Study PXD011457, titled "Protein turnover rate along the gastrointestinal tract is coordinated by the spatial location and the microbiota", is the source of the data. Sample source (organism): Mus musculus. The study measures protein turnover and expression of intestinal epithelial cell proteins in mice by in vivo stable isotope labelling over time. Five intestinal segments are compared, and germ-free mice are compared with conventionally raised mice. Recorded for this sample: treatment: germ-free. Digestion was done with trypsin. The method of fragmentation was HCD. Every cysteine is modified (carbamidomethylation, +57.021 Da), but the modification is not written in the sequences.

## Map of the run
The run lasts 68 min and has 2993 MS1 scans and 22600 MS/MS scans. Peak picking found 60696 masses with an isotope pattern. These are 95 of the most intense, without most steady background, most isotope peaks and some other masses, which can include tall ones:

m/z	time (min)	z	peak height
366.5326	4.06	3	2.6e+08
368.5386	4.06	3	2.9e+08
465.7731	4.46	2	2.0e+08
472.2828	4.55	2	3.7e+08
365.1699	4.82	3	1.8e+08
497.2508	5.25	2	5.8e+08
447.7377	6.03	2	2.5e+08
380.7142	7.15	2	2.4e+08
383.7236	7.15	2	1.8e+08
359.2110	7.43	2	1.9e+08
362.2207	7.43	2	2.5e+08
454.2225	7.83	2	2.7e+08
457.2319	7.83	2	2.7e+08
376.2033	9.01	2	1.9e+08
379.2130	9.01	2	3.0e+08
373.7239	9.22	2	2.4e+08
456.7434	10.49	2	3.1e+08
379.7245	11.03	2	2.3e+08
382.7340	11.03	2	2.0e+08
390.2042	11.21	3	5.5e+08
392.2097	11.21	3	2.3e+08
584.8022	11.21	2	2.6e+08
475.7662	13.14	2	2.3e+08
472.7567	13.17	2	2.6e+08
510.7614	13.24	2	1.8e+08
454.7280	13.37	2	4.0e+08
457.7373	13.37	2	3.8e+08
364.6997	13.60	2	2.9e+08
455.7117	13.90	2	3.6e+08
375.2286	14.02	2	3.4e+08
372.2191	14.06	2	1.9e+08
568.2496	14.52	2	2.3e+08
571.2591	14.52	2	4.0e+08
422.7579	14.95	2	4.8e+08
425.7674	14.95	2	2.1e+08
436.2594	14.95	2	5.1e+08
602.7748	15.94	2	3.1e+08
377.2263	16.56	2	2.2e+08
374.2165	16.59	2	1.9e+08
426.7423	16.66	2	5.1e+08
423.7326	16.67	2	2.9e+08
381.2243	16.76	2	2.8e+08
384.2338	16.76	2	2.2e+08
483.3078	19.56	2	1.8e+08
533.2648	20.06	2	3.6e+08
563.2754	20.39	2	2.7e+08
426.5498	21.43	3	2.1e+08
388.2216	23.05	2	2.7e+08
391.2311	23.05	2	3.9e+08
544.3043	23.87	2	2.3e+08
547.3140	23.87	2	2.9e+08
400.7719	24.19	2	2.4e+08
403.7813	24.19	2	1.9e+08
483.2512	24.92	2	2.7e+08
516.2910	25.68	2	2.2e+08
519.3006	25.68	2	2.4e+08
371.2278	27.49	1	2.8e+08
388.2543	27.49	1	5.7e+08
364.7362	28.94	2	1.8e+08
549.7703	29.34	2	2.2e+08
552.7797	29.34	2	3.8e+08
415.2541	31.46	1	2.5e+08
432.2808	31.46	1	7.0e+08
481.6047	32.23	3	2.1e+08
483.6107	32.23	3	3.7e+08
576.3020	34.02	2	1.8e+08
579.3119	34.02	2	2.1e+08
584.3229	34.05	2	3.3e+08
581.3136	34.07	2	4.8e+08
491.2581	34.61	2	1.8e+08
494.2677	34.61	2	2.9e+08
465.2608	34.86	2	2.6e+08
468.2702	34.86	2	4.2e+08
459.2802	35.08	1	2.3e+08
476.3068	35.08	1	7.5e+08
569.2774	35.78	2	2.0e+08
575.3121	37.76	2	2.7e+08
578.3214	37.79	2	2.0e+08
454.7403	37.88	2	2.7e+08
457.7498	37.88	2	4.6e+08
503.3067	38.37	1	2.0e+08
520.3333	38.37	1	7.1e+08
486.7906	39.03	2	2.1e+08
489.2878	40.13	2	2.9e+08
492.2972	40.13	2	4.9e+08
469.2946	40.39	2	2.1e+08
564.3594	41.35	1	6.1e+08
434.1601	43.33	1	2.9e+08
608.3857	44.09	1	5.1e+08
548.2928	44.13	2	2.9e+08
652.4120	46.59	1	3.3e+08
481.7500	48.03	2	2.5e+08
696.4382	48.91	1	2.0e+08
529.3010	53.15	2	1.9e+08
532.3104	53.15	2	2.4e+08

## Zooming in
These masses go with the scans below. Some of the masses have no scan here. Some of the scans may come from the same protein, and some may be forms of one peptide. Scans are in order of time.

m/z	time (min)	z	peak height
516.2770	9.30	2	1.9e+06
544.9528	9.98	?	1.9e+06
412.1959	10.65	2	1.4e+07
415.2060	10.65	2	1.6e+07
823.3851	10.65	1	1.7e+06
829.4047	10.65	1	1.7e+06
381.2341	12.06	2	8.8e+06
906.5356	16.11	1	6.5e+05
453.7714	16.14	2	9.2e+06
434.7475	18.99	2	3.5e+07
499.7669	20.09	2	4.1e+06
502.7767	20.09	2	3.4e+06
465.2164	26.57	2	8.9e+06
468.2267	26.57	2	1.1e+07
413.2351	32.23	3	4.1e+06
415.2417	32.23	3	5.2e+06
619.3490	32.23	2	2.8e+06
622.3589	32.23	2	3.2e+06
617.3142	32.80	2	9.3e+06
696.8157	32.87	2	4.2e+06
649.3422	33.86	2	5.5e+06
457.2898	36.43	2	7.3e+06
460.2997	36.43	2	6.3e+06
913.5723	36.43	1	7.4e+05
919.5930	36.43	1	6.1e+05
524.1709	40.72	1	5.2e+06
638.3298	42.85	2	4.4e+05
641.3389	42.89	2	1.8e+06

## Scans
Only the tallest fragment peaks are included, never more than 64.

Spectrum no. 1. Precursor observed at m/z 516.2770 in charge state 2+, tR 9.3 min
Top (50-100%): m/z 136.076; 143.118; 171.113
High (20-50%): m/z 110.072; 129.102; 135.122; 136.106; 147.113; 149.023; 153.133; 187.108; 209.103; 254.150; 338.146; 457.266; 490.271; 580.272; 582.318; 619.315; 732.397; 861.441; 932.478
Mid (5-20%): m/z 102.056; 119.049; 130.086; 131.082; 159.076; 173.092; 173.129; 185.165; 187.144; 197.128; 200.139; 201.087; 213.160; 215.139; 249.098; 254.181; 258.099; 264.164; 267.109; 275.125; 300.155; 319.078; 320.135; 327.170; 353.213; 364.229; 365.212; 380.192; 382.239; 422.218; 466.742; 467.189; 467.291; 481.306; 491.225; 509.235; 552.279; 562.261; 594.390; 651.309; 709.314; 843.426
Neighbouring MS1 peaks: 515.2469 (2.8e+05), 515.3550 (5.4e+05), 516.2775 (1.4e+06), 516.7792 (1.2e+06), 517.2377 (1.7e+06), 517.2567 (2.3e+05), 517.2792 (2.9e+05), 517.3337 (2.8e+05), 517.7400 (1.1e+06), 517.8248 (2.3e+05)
Possible sequences:
#1 VAEIEHAEK[+6.0201] - 99%
Protein: T-complex protein 1 subunit beta (Cct2, P80314)
Fragment annotation: E immonium 102.056, H immonium 110.072, y1-H2O 135.122, y1-NH3 136.106, a2 143.118, y1 153.133, b2 171.113, y2-H2O 264.164, b3 300.155, internal EHA-H2O 320.135, internal EHA 338.146, y3 353.213, internal IEH 380.192, y7-H2O++ 422.218, y8++ 466.742, internal EHAE 467.189, y4 490.271, internal EIEH 509.235, y5 619.315, y6 732.397, y7-H2O 843.426, y7 861.441, y8 932.478

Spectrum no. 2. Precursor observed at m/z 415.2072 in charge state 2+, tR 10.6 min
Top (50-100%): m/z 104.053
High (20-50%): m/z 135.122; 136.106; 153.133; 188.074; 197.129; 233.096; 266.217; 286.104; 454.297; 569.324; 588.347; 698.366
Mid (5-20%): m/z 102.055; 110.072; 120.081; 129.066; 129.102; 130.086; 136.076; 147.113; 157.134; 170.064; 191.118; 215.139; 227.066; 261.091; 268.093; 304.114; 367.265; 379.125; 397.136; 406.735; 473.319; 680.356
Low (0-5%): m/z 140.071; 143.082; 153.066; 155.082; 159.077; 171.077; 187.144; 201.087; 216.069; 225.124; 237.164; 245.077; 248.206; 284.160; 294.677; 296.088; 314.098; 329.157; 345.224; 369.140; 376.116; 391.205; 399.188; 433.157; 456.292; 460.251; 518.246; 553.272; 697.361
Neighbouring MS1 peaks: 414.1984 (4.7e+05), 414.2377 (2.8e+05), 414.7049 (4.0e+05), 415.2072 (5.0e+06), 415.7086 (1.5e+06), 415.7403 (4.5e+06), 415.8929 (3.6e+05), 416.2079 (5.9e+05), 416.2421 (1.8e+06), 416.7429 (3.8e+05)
Possible sequences:
#1 MEDSTLK[+6.0201] - 99%
Protein: Sulfotransferase 1 family member D1 (Sult1d1, Q3UZZ6)
Fragment annotation: E immonium 102.055, M immonium 104.053, y1-H2O 135.122, y1-NH3 136.106, y1 153.133, internal TL-CO 187.144, internal TL-H2O 197.129, internal TL 215.139, internal ED-H2O 227.066, a2 233.096, internal ED 245.077, y2-H2O 248.206, b2 261.091, y2 266.217, internal DST-H2O 286.104, internal DST 304.114, y3 367.265, b3 376.116, internal EDST 433.157, y4 454.297, y5 569.324, y6-H2O 680.356, y6 698.366

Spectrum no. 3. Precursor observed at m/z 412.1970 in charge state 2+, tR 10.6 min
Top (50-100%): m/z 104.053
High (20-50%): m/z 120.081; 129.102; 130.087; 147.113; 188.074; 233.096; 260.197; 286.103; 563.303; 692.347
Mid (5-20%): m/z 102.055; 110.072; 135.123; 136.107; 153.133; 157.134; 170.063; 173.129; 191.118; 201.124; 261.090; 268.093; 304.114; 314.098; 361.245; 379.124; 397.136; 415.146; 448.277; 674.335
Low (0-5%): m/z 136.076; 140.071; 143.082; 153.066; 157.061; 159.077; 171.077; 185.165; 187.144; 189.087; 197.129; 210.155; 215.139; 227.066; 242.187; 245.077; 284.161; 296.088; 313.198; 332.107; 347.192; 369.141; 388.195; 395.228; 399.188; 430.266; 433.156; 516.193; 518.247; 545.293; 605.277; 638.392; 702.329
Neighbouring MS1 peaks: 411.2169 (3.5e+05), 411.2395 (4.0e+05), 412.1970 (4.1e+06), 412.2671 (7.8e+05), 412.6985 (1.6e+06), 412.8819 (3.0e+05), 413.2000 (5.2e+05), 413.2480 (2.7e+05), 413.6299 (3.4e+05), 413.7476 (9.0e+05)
Compared with scan 2, the neutral mass is about 6.02 Da lighter. Recurring here: scan 2's b2. Shifted by that mass: that scan's y1 to 147.113, y2 to 260.197, y3 to 361.245, y4 to 448.277, y5 to 563.303.
Possible sequences:
#1 MEDSTLK - 99%
Protein: Sulfotransferase 1 family member D1 (Sult1d1, Q3UZZ6)
Fragment annotation: E immonium 102.055, M immonium 104.053, y1-H2O 129.102, y1-NH3 130.087, y1 147.113, internal ST-H2O 171.077, internal TL-CO 187.144, internal ST 189.087, internal TL-H2O 197.129, internal TL 215.139, internal ED-H2O 227.066, a2 233.096, y2-H2O 242.187, internal ED 245.077, y2 260.197, b2 261.090, internal DST-H2O 286.103, internal DST 304.114, internal EDS-H2O 314.098, internal EDS 332.107, y3 361.245, y4-H2O 430.266, internal EDST 433.156, y4 448.277, y5-H2O 545.293, y5 563.303, y6-H2O 674.335, y6 692.347

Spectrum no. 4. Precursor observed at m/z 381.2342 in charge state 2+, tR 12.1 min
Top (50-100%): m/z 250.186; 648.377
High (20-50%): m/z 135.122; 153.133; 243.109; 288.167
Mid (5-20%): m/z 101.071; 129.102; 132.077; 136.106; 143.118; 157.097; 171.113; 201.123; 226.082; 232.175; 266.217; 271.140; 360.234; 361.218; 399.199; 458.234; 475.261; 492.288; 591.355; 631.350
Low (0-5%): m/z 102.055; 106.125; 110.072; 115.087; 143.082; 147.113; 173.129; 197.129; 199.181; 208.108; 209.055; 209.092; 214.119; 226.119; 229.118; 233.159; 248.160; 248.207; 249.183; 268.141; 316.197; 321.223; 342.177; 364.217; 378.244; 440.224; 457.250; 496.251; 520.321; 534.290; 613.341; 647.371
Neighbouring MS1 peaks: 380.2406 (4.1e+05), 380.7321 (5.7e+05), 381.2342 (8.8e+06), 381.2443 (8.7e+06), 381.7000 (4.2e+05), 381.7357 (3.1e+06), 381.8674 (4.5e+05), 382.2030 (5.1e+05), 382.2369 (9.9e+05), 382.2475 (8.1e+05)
Possible sequences:
#1 IGVNQPK[+6.0201] - 99%
Protein: T-complex protein 1 subunit beta (Cct2, P80314)
Fragment annotation: Q immonium 101.071, internal GV-CO 129.102, y1-H2O 135.122, y1-NH3 136.106, a2 143.118, y1 153.133, internal GV 157.097, b2 171.113, internal VN 214.119, internal QP 226.119, y2-H2O 232.175, y2-NH3 233.159, internal NQ 243.109, y2 250.186, internal GVN 271.140, internal VNQ 342.177, y3-H2O 360.234, y3-NH3 361.218, y3 378.244, internal GVNQ 399.199, y4-NH3 475.261, y4 492.288, y5 591.355, y6-NH3 631.350, y6 648.377

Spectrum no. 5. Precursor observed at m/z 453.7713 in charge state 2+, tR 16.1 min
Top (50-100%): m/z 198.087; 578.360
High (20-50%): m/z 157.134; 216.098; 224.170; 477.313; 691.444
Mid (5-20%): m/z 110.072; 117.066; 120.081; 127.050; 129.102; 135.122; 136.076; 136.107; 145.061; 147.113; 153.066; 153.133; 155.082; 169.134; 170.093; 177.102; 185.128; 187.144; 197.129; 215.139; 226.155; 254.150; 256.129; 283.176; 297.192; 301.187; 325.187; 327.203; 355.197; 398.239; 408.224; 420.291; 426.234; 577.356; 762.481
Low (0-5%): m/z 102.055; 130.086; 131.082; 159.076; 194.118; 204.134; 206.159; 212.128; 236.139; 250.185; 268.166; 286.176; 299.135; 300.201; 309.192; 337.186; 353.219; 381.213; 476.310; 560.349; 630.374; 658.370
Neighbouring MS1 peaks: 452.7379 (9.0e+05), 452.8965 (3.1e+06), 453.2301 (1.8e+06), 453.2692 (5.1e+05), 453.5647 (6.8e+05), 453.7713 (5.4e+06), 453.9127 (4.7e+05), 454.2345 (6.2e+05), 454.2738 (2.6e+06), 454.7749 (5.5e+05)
Possible sequences:
#1 GSAITGPVAK[+6.0201] - 99%
Protein: Large ribosomal subunit protein uL14 (Rpl23, P62830)
Fragment annotation: a2 117.066, b2-H2O 127.050, internal SA-CO 131.082, y1-H2O 135.122, y1-NH3 136.107, b2 145.061, y1 153.133, internal GP 155.082, internal AI-CO 157.134, internal SA 159.076, internal PV-CO 169.134, internal AI 185.128, internal IT-CO 187.144, internal PV 197.129, b3-H2O 198.087, y2-H2O 206.159, internal IT 215.139, b3 216.098, y2 224.170, internal GPV 254.150, internal TGP 256.129, internal PVA 268.166, internal AIT 286.176, internal GPVA 325.187, internal TGPV 355.197, y4 420.291, y5 477.313, y6-H2O 560.349, y6 578.360, y7 691.444, y8 762.481

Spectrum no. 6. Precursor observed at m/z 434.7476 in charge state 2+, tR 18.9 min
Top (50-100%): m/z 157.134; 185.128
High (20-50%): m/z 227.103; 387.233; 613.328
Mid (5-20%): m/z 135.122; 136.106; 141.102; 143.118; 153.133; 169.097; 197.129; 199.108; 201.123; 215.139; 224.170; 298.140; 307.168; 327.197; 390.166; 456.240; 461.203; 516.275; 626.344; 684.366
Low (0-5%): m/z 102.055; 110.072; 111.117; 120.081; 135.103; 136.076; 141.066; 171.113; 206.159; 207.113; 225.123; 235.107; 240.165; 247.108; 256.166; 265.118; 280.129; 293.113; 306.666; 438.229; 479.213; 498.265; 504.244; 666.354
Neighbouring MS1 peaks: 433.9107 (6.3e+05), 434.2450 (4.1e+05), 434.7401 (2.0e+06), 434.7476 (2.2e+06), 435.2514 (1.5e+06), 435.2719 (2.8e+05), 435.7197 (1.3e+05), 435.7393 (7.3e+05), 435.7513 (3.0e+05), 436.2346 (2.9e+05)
Possible sequences: unidentified

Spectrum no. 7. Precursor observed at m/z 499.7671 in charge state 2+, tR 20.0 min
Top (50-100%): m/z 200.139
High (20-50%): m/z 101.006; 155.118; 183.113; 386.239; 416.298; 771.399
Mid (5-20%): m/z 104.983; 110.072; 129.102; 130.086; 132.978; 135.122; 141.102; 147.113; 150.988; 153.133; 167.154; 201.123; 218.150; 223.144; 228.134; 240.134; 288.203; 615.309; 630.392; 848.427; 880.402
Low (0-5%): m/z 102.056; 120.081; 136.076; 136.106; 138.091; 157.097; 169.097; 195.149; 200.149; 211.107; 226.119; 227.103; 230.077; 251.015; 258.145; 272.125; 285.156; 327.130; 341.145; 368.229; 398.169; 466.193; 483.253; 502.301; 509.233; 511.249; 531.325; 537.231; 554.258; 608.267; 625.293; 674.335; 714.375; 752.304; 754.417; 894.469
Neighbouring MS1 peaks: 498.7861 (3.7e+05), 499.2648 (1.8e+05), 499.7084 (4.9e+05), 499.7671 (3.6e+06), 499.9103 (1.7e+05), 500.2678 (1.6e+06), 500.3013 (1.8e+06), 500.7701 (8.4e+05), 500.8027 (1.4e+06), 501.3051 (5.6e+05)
Possible sequences:
#1 NIGVDNPAAK - 99%
Protein: T-complex protein 1 subunit beta (Cct2, P80314)
Fragment annotation: y1-H2O 129.102, y1-NH3 130.086, internal PA-CO 141.102, y1 147.113, internal GV 157.097, internal PA 169.097, a2 200.139, y2-NH3 201.123, b2-NH3 211.107, y2 218.150, b2 228.134, internal DN 230.077, internal PAA 240.134, internal GVD 272.125, b3 285.156, internal DNP 327.130, y4-H2O 368.229, y4 386.239, internal DNPA 398.169, y5-NH3 483.253, y6 615.309, y7 714.375, y8 771.399

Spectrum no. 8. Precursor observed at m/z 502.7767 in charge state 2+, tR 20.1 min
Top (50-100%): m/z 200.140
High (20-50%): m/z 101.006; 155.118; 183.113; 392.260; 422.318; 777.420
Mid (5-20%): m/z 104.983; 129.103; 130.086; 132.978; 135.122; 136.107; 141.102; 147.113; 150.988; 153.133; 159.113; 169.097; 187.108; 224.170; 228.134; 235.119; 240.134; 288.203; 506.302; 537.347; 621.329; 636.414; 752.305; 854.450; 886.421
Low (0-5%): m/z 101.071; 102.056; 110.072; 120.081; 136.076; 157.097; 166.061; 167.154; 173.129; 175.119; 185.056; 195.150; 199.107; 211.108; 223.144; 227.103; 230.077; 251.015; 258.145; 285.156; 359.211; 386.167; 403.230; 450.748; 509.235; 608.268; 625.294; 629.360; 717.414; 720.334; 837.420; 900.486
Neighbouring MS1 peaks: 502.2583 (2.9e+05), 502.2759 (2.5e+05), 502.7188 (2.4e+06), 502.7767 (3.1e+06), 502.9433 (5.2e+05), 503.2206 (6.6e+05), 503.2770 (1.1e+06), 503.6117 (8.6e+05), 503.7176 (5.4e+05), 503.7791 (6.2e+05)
Compared with scan 7, this peptide measures about 6.02 Da heavier. The peaks in common include scan 7's b2 and b3. Moved by the same mass: that scan's y1 to 153.133, y2 to 224.170, y4 to 392.260, y6 to 621.329, y8 to 777.420.
Possible sequences:
#1 NIGVDNPAAK[+6.0201] - 99%
Protein: T-complex protein 1 subunit beta (Cct2, P80314)
Fragment annotation: y1-H2O 135.122, y1-NH3 136.107, y1 153.133, a2 200.140, b2-NH3 211.108, y2 224.170, b2 228.134, internal PAA 240.134, b3 285.156, internal GVDN 386.167, y4 392.260, y5 506.302, y6 621.329, y8 777.420

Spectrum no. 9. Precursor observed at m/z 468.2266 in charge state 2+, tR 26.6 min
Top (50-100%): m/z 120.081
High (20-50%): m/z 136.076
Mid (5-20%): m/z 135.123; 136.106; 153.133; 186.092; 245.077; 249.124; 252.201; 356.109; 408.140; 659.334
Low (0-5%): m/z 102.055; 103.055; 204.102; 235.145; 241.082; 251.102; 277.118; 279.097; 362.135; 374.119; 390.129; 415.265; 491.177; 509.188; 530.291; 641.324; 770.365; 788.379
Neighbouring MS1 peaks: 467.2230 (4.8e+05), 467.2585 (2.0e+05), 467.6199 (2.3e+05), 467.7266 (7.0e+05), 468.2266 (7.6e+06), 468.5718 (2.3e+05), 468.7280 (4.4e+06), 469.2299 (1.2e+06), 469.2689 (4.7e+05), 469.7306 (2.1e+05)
Possible sequences:
#1 FEEDYVK[+6.0201] - 99%
Protein: Sulfotransferase 1 family member D1 (Sult1d1, Q3UZZ6)
Fragment annotation: E immonium 102.055, F immonium 120.081, y1-H2O 135.123, Y immonium 136.076, y1-NH3 136.106, y1 153.133, internal ED 245.077, a2 249.124, internal DY-CO 251.102, y2 252.201, b2 277.118, internal DY 279.097, internal EED-H2O 356.109, internal EED 374.119, internal EDY-H2O 390.129, internal EDY 408.140, y3 415.265, y4 530.291, y5-H2O 641.324, y5 659.334, y6-H2O 770.365, y6 788.379

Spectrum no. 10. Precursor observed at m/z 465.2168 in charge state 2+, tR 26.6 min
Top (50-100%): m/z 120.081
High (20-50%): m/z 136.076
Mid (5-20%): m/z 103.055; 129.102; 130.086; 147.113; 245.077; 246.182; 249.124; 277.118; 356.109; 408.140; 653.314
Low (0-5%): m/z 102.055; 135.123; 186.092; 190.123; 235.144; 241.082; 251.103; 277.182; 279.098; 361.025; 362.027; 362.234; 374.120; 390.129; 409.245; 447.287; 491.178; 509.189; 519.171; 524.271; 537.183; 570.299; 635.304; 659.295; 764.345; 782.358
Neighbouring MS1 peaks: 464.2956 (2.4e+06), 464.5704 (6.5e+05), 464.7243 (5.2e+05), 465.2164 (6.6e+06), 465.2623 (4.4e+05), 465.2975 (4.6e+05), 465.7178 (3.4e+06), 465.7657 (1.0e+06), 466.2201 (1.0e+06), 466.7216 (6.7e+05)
Relative to scan 9, the neutral mass is about 6.02 Da lighter. The peaks in common include that scan's b2. Moved by the same mass: that scan's y1 to 147.113, y2 to 246.182, y3 to 409.245, y4 to 524.271, y5 to 653.314.
Possible sequences:
#1 FEEDYVK - 99%
Protein: Sulfotransferase 1 family member D1 (Sult1d1, Q3UZZ6)
Fragment annotation: E immonium 102.055, F immonium 120.081, y1-H2O 129.102, y1-NH3 130.086, Y immonium 136.076, y1 147.113, internal ED 245.077, y2 246.182, a2 249.124, internal DY-CO 251.103, b2 277.118, internal DY 279.098, internal EED-H2O 356.109, internal EED 374.120, internal EDY-H2O 390.129, internal EDY 408.140, y3 409.245, y4 524.271, internal EEDY 537.183, y5-H2O 635.304, y5 653.314, y6-H2O 764.345, y6 782.358

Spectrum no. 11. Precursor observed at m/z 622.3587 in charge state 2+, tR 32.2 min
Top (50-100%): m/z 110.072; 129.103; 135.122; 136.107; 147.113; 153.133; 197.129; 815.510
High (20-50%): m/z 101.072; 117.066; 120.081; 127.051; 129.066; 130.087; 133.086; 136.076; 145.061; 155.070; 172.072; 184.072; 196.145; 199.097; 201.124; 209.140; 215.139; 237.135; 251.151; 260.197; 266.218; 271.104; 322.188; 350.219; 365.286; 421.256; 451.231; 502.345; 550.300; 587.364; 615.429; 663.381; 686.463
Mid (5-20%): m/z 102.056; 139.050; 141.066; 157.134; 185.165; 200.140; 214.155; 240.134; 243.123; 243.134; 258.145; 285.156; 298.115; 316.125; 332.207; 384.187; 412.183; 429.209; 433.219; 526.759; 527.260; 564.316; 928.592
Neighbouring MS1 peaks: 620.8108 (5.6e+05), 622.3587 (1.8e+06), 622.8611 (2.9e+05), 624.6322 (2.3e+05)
Possible sequences:
#1 GSGNLEAIHVIK[+6.0201] - 99%
Protein: T-complex protein 1 subunit beta (Cct2, P80314)
Fragment annotation: E immonium 102.056, H immonium 110.072, a2 117.066, b2-H2O 127.051, y1-H2O 135.122, y1-NH3 136.107, b2 145.061, y1 153.133, b3-H2O 184.072, y2 266.218, internal GNL 285.156, b4-H2O 298.115, b4 316.125, internal AIH 322.188, internal IHV 350.219, y3 365.286, b5-NH3 412.183, internal AIHV 421.256, b5 429.209, internal EAIH 451.231, y4 502.345, y5 615.429, y6 686.463, y7 815.510, y8 928.592

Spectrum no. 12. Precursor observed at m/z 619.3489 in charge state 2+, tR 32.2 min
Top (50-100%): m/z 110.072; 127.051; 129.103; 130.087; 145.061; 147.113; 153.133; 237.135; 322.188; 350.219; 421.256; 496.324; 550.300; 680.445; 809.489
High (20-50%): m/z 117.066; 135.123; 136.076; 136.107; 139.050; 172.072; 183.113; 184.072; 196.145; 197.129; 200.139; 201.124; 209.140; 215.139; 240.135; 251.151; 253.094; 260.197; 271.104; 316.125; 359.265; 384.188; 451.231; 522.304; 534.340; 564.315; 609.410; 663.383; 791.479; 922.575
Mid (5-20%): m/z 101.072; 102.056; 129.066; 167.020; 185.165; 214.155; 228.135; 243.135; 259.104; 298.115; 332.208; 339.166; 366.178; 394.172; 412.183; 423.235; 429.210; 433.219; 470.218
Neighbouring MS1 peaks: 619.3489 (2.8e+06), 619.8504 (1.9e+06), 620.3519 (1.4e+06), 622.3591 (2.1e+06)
Against scan 11, the neutral mass is about 6.02 Da lighter. Shared peaks include scan 11's b2, b4 and b5. Moved by the same mass: that scan's y1 to 147.113, y2 to 260.197, y3 to 359.265, y4 to 496.324, y5 to 609.410.
Possible sequences:
#1 GSGNLEAIHVIK - 99%
Protein: T-complex protein 1 subunit beta (Cct2, P80314)
Fragment annotation: E immonium 102.056, H immonium 110.072, a2 117.066, b2-H2O 127.051, y1-H2O 129.103, y1-NH3 130.087, b2 145.061, y1 147.113, internal GN 172.072, b3-H2O 184.072, internal NL-CO 200.139, internal HV-CO 209.140, internal LE-CO 215.139, internal NL 228.135, internal HV 237.135, internal LE 243.135, internal IH 251.151, internal SGN 259.104, y2 260.197, b4-H2O 298.115, b4 316.125, internal AIH 322.188, internal IHV 350.219, y3 359.265, b5-NH3 412.183, internal AIHV 421.256, b5 429.210, internal EAIH 451.231, y4 496.324, y5 609.410, y6 680.445, y7-H2O 791.479, y7 809.489, y8 922.575

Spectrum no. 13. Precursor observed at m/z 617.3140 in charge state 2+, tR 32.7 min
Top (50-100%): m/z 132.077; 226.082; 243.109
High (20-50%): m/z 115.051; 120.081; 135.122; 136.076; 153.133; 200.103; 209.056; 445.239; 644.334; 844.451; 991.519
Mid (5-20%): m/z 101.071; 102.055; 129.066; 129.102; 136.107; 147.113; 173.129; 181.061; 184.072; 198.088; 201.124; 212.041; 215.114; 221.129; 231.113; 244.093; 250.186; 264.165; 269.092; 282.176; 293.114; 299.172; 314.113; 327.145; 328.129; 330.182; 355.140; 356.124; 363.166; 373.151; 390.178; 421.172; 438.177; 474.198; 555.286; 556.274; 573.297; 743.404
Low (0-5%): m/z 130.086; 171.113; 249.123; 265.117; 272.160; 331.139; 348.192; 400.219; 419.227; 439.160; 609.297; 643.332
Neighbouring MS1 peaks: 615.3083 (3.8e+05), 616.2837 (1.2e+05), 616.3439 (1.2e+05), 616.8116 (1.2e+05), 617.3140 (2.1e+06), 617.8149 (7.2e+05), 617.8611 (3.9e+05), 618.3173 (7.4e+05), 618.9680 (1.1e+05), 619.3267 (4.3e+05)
Possible sequences:
#1 NQFTVAQYEK[+6.0201] - 99%
Protein: Sulfotransferase 1 family member D1 (Sult1d1, Q3UZZ6)
Fragment annotation: Q immonium 101.071, E immonium 102.055, F immonium 120.081, y1-H2O 135.122, Y immonium 136.076, y1-NH3 136.107, y1 153.133, internal VA 171.113, internal TV-CO 173.129, internal AQ 200.103, internal TV 201.124, a2 215.114, internal FT-CO 221.129, b2-NH3 226.082, internal FT-H2O 231.113, b2 243.109, internal FT 249.123, y2-H2O 264.165, internal YE-CO 265.117, internal TVA 272.160, y2 282.176, internal YE 293.114, internal VAQ 299.172, internal FTV-H2O 330.182, internal FTV 348.192, internal AQY 363.166, b3-NH3 373.151, b3 390.178, internal TVAQ 400.219, internal FTVA 419.227, internal QYE 421.172, y3 445.239, b4-NH3 474.198, y4-H2O 555.286, y4-NH3 556.274, y4 573.297, y5 644.334, y6 743.404, y7 844.451, y8 991.519

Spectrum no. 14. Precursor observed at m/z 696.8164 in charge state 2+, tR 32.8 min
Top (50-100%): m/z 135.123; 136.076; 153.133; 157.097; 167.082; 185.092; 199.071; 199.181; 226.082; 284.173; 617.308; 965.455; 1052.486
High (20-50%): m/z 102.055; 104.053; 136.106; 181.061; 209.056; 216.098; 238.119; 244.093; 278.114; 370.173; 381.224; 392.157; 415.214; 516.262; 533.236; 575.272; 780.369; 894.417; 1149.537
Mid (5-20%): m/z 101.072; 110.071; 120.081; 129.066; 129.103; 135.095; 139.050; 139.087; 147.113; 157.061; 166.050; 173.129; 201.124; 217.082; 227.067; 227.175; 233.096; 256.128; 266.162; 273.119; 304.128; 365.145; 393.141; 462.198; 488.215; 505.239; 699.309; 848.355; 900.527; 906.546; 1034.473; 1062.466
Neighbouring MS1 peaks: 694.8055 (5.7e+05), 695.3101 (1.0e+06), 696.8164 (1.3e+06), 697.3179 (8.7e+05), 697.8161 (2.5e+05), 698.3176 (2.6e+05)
Possible sequences:
#1 ENPSANYTTMMK[+6.0201] - 99%
Protein: Sulfotransferase 1 family member D1 (Sult1d1, Q3UZZ6)
Fragment annotation: a1 102.055, M immonium 104.053, y1-H2O 135.123, Y immonium 136.076, y1-NH3 136.106, y1 153.133, internal PS-CO 157.097, internal PS-H2O 167.082, internal PS 185.092, a2 216.098, b2-H2O 226.082, b2-NH3 227.067, internal TM 233.096, internal PSA-H2O 238.119, b2 244.093, internal PSA 256.128, y2-H2O 266.162, internal SAN 273.119, internal NY 278.114, y2 284.173, internal NPSA 370.173, y3 415.214, y4 516.262, internal PSANY 533.236, y10++ 575.272, y5 617.308, y6 780.369, y7 894.417, y8 965.455, y9-H2O 1034.473, y9 1052.486, y10 1149.537

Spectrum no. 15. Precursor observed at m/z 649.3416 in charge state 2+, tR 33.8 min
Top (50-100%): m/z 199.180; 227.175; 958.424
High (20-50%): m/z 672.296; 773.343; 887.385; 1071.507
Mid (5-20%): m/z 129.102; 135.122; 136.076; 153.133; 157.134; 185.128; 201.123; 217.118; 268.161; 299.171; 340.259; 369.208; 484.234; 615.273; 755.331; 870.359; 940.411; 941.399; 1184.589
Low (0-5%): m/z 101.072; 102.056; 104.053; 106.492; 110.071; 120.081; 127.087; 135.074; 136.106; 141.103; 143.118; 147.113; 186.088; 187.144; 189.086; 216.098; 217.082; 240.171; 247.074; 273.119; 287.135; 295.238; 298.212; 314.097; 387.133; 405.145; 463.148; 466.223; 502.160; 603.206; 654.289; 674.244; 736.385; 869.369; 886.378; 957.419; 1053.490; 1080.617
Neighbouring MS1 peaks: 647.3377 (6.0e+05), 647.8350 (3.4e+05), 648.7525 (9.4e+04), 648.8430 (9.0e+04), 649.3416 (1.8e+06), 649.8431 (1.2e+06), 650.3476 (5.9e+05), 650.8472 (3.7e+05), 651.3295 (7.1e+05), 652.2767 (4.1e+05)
Possible sequences:
#1 ILIANTGMDTDK[+6.0201] - 99%
Protein: T-complex protein 1 subunit beta (Cct2, P80314)
Fragment annotation: M immonium 104.053, y1-H2O 135.122, y1-NH3 136.106, y1 153.133, internal IA-CO 157.134, internal IA 185.128, internal AN 186.088, internal DT-CO 189.086, a2 199.180, internal NT 216.098, internal DT 217.082, b2 227.175, internal MD 247.074, y2 268.161, internal NTG 273.119, internal ANT 287.135, internal LIA 298.212, internal IAN 299.171, b3 340.259, y3 369.208, internal TGMD 405.145, internal MDTD 463.148, y4-H2O 466.223, y4 484.234, y5 615.273, y6-H2O 654.289, y6 672.296, y7-H2O 755.331, y7 773.343, y8-H2O 869.369, y8-NH3 870.359, y8 887.385, y9-H2O 940.411, y9-NH3 941.399, y9 958.424, y10-H2O 1053.490, y10 1071.507, y11 1184.589

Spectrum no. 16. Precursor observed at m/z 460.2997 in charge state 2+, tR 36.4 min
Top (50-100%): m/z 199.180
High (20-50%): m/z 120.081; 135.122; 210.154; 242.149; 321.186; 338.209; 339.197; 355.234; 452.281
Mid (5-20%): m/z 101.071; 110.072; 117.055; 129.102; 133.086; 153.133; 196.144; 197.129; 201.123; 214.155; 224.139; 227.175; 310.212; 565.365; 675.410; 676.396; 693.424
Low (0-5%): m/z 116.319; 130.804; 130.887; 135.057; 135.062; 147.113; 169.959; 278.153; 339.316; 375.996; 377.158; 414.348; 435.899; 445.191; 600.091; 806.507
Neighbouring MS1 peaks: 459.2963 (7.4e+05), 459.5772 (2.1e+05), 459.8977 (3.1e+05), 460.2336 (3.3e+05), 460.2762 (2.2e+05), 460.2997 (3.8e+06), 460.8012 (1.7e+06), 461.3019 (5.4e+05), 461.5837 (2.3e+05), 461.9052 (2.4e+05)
Possible sequences:
#1 IIQLIEGK[+6.0201] - 99%
Protein: 3'(2'),5'-bisphosphate nucleotidase 1 (Bpnt1, Q9Z0S1)
Fragment annotation: Q immonium 101.071, y1-H2O 135.122, y1 153.133, a2 199.180, y2 210.154, internal IQ-CO 214.155, b2 227.175, internal IQ 242.149, y3-H2O 321.186, b3-NH3 338.209, y3 339.197, b3 355.234, y4 452.281, y5 565.365, y6-H2O 675.410, y6-NH3 676.396, y6 693.424, y7 806.507

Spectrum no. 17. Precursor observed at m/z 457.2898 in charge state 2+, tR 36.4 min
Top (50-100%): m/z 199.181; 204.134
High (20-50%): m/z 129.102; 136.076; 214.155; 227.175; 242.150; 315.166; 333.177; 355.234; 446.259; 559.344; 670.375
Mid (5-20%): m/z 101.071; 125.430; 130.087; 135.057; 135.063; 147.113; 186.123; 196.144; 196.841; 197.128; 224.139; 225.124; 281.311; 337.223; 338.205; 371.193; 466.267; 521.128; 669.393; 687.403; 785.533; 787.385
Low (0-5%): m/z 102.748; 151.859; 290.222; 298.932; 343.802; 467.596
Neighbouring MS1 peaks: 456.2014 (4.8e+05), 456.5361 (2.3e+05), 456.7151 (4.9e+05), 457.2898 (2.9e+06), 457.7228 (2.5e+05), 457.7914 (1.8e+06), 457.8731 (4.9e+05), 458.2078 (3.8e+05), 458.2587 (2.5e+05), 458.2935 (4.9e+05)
Compared with scan 16, the neutral mass is about 6.02 Da lighter. The peaks in common include that scan's b2 and b3. Shifted by that mass: scan 16's y1 to 147.113, y2 to 204.134, y3 to 333.177, y4 to 446.259, y5 to 559.344.
Possible sequences:
#1 IIQLIEGK - 99%
Protein: 3'(2'),5'-bisphosphate nucleotidase 1 (Bpnt1, Q9Z0S1)
Fragment annotation: Q immonium 101.071, y1-H2O 129.102, y1-NH3 130.087, y1 147.113, y2-H2O 186.123, a2 199.181, y2 204.134, internal IQ-CO 214.155, b2 227.175, internal IQ 242.150, y3-H2O 315.166, y3 333.177, b3-H2O 337.223, b3-NH3 338.205, b3 355.234, y4 446.259, y5 559.344, y6-H2O 669.393, y6-NH3 670.375, y6 687.403

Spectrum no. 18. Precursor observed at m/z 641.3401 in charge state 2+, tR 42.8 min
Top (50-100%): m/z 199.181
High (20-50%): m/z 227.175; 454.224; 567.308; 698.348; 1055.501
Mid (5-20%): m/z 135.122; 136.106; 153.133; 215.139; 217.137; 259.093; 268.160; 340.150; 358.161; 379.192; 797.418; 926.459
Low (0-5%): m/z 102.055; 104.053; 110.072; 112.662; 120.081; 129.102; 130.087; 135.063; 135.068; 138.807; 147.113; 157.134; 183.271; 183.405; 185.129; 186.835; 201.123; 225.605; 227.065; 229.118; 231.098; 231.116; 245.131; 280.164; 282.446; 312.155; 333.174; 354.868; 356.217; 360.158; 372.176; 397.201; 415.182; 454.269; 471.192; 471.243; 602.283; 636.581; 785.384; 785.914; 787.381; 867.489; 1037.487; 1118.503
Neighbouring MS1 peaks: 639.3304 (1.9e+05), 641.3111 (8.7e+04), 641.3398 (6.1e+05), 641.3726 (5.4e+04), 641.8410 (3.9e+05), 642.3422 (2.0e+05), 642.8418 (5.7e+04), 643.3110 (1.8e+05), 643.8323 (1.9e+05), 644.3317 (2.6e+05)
Possible sequences:
#1 LIEEVMIGEDK[+6.0201] - 99%
Protein: T-complex protein 1 subunit beta (Cct2, P80314)
Fragment annotation: E immonium 102.055, M immonium 104.053, y1-H2O 135.122, y1-NH3 136.106, y1 153.133, a2 199.181, internal EV-CO 201.123, internal MI-CO 217.137, b2 227.175, internal EV 229.118, internal EE-CO 231.098, internal VM 231.116, internal MI 245.131, internal EE 259.093, y2 268.160, internal EEV-H2O 340.150, b3 356.217, internal EEV 358.161, internal EVM 360.158, internal IEE 372.176, y3-H2O 379.192, y3 397.201, internal IGED 415.182, y4 454.224, internal IEEV 471.243, y5 567.308, y6 698.348, y7 797.418, y8 926.459, y9-H2O 1037.487, y9 1055.501

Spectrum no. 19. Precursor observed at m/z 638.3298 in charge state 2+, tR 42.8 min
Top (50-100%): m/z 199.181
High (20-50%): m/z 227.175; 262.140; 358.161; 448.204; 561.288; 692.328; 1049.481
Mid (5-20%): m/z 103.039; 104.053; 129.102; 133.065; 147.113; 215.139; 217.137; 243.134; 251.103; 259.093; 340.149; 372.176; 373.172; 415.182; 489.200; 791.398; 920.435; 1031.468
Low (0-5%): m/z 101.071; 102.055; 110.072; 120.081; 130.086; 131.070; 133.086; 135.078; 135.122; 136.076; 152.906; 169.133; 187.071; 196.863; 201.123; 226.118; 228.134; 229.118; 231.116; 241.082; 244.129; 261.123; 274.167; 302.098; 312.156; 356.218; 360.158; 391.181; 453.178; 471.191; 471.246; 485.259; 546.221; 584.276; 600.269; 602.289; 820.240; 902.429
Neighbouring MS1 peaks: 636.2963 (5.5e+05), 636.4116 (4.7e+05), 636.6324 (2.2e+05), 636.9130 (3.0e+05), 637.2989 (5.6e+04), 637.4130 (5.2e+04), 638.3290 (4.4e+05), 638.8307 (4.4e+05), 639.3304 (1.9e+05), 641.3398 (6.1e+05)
Relative to scan 18, the neutral mass is about 6.02 Da lighter. The peaks in common include scan 18's b2 and b3. Shifted by that mass: scan 18's y1 to 147.113, y2 to 262.140, y3 to 391.181, y4 to 448.204, y5 to 561.288.
Possible sequences:
#1 LIEEVMIGEDK - 99%
Protein: T-complex protein 1 subunit beta (Cct2, P80314)
Fragment annotation: E immonium 102.055, M immonium 104.053, y1-H2O 129.102, y1-NH3 130.086, y1 147.113, internal GE 187.071, a2 199.181, internal EV-CO 201.123, internal IE-CO 215.139, b2 227.175, internal EV 229.118, internal VM 231.116, internal EE-H2O 241.082, internal IE 243.134, y2-H2O 244.129, internal EE 259.093, y2 262.140, internal GED 302.098, internal EEV-H2O 340.149, b3 356.218, internal EEV 358.161, internal EVM 360.158, internal IEE 372.176, y3-H2O 373.172, y3 391.181, internal IGED 415.182, y4 448.204, internal IEEV 471.246, b4 485.259, internal EEVM 489.200, y5 561.288, y6 692.328, y7 791.398, y8-H2O 902.429, y8 920.435, y9-H2O 1031.468, y9 1049.481

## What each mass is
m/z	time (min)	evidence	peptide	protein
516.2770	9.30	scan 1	VAEIEHAEK[+6.0201]	Cct2
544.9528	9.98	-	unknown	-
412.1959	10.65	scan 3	MEDSTLK	Sult1d1
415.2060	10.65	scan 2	MEDSTLK[+6.0201]	Sult1d1
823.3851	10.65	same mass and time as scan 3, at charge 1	MEDSTLK	Sult1d1
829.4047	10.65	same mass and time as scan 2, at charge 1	MEDSTLK[+6.0201]	Sult1d1
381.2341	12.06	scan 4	IGVNQPK[+6.0201]	Cct2
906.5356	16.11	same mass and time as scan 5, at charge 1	GSAITGPVAK[+6.0201]	Rpl23
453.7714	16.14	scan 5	GSAITGPVAK[+6.0201]	Rpl23
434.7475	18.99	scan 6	unknown	-
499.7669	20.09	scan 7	NIGVDNPAAK	Cct2
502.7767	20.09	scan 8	NIGVDNPAAK[+6.0201]	Cct2
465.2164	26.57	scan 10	FEEDYVK	Sult1d1
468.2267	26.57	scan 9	FEEDYVK[+6.0201]	Sult1d1
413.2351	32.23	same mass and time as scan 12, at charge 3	GSGNLEAIHVIK	Cct2
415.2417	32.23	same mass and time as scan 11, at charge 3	GSGNLEAIHVIK[+6.0201]	Cct2
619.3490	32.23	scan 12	GSGNLEAIHVIK	Cct2
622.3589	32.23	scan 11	GSGNLEAIHVIK[+6.0201]	Cct2
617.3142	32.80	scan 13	NQFTVAQYEK[+6.0201]	Sult1d1
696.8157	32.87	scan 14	ENPSANYTTMMK[+6.0201]	Sult1d1
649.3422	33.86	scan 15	ILIANTGMDTDK[+6.0201]	Cct2
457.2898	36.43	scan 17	IIQLIEGK	Bpnt1
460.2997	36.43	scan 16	IIQLIEGK[+6.0201]	Bpnt1
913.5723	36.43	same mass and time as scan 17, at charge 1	IIQLIEGK	Bpnt1
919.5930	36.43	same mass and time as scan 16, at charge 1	IIQLIEGK[+6.0201]	Bpnt1
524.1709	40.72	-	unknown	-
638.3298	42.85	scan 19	LIEEVMIGEDK	Cct2
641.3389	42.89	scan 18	LIEEVMIGEDK[+6.0201]	Cct2

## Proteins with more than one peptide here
- Scans 1, 4, 7, 8, 11, 12, 15, 18 and 19: 6 peptides of T-complex protein 1 subunit beta (Cct2, P80314). These scans cover residues 73-82, 192-203, 224-230, 237-248, 264-272 and 348-358 of its 535 residues.
- Scans 2, 3, 9, 10, 13 and 14: 4 peptides of Sulfotransferase 1 family member D1 (Sult1d1, Q3UZZ6). These scans cover residues 234-245, 266-282 and 284-290 of its 295 residues.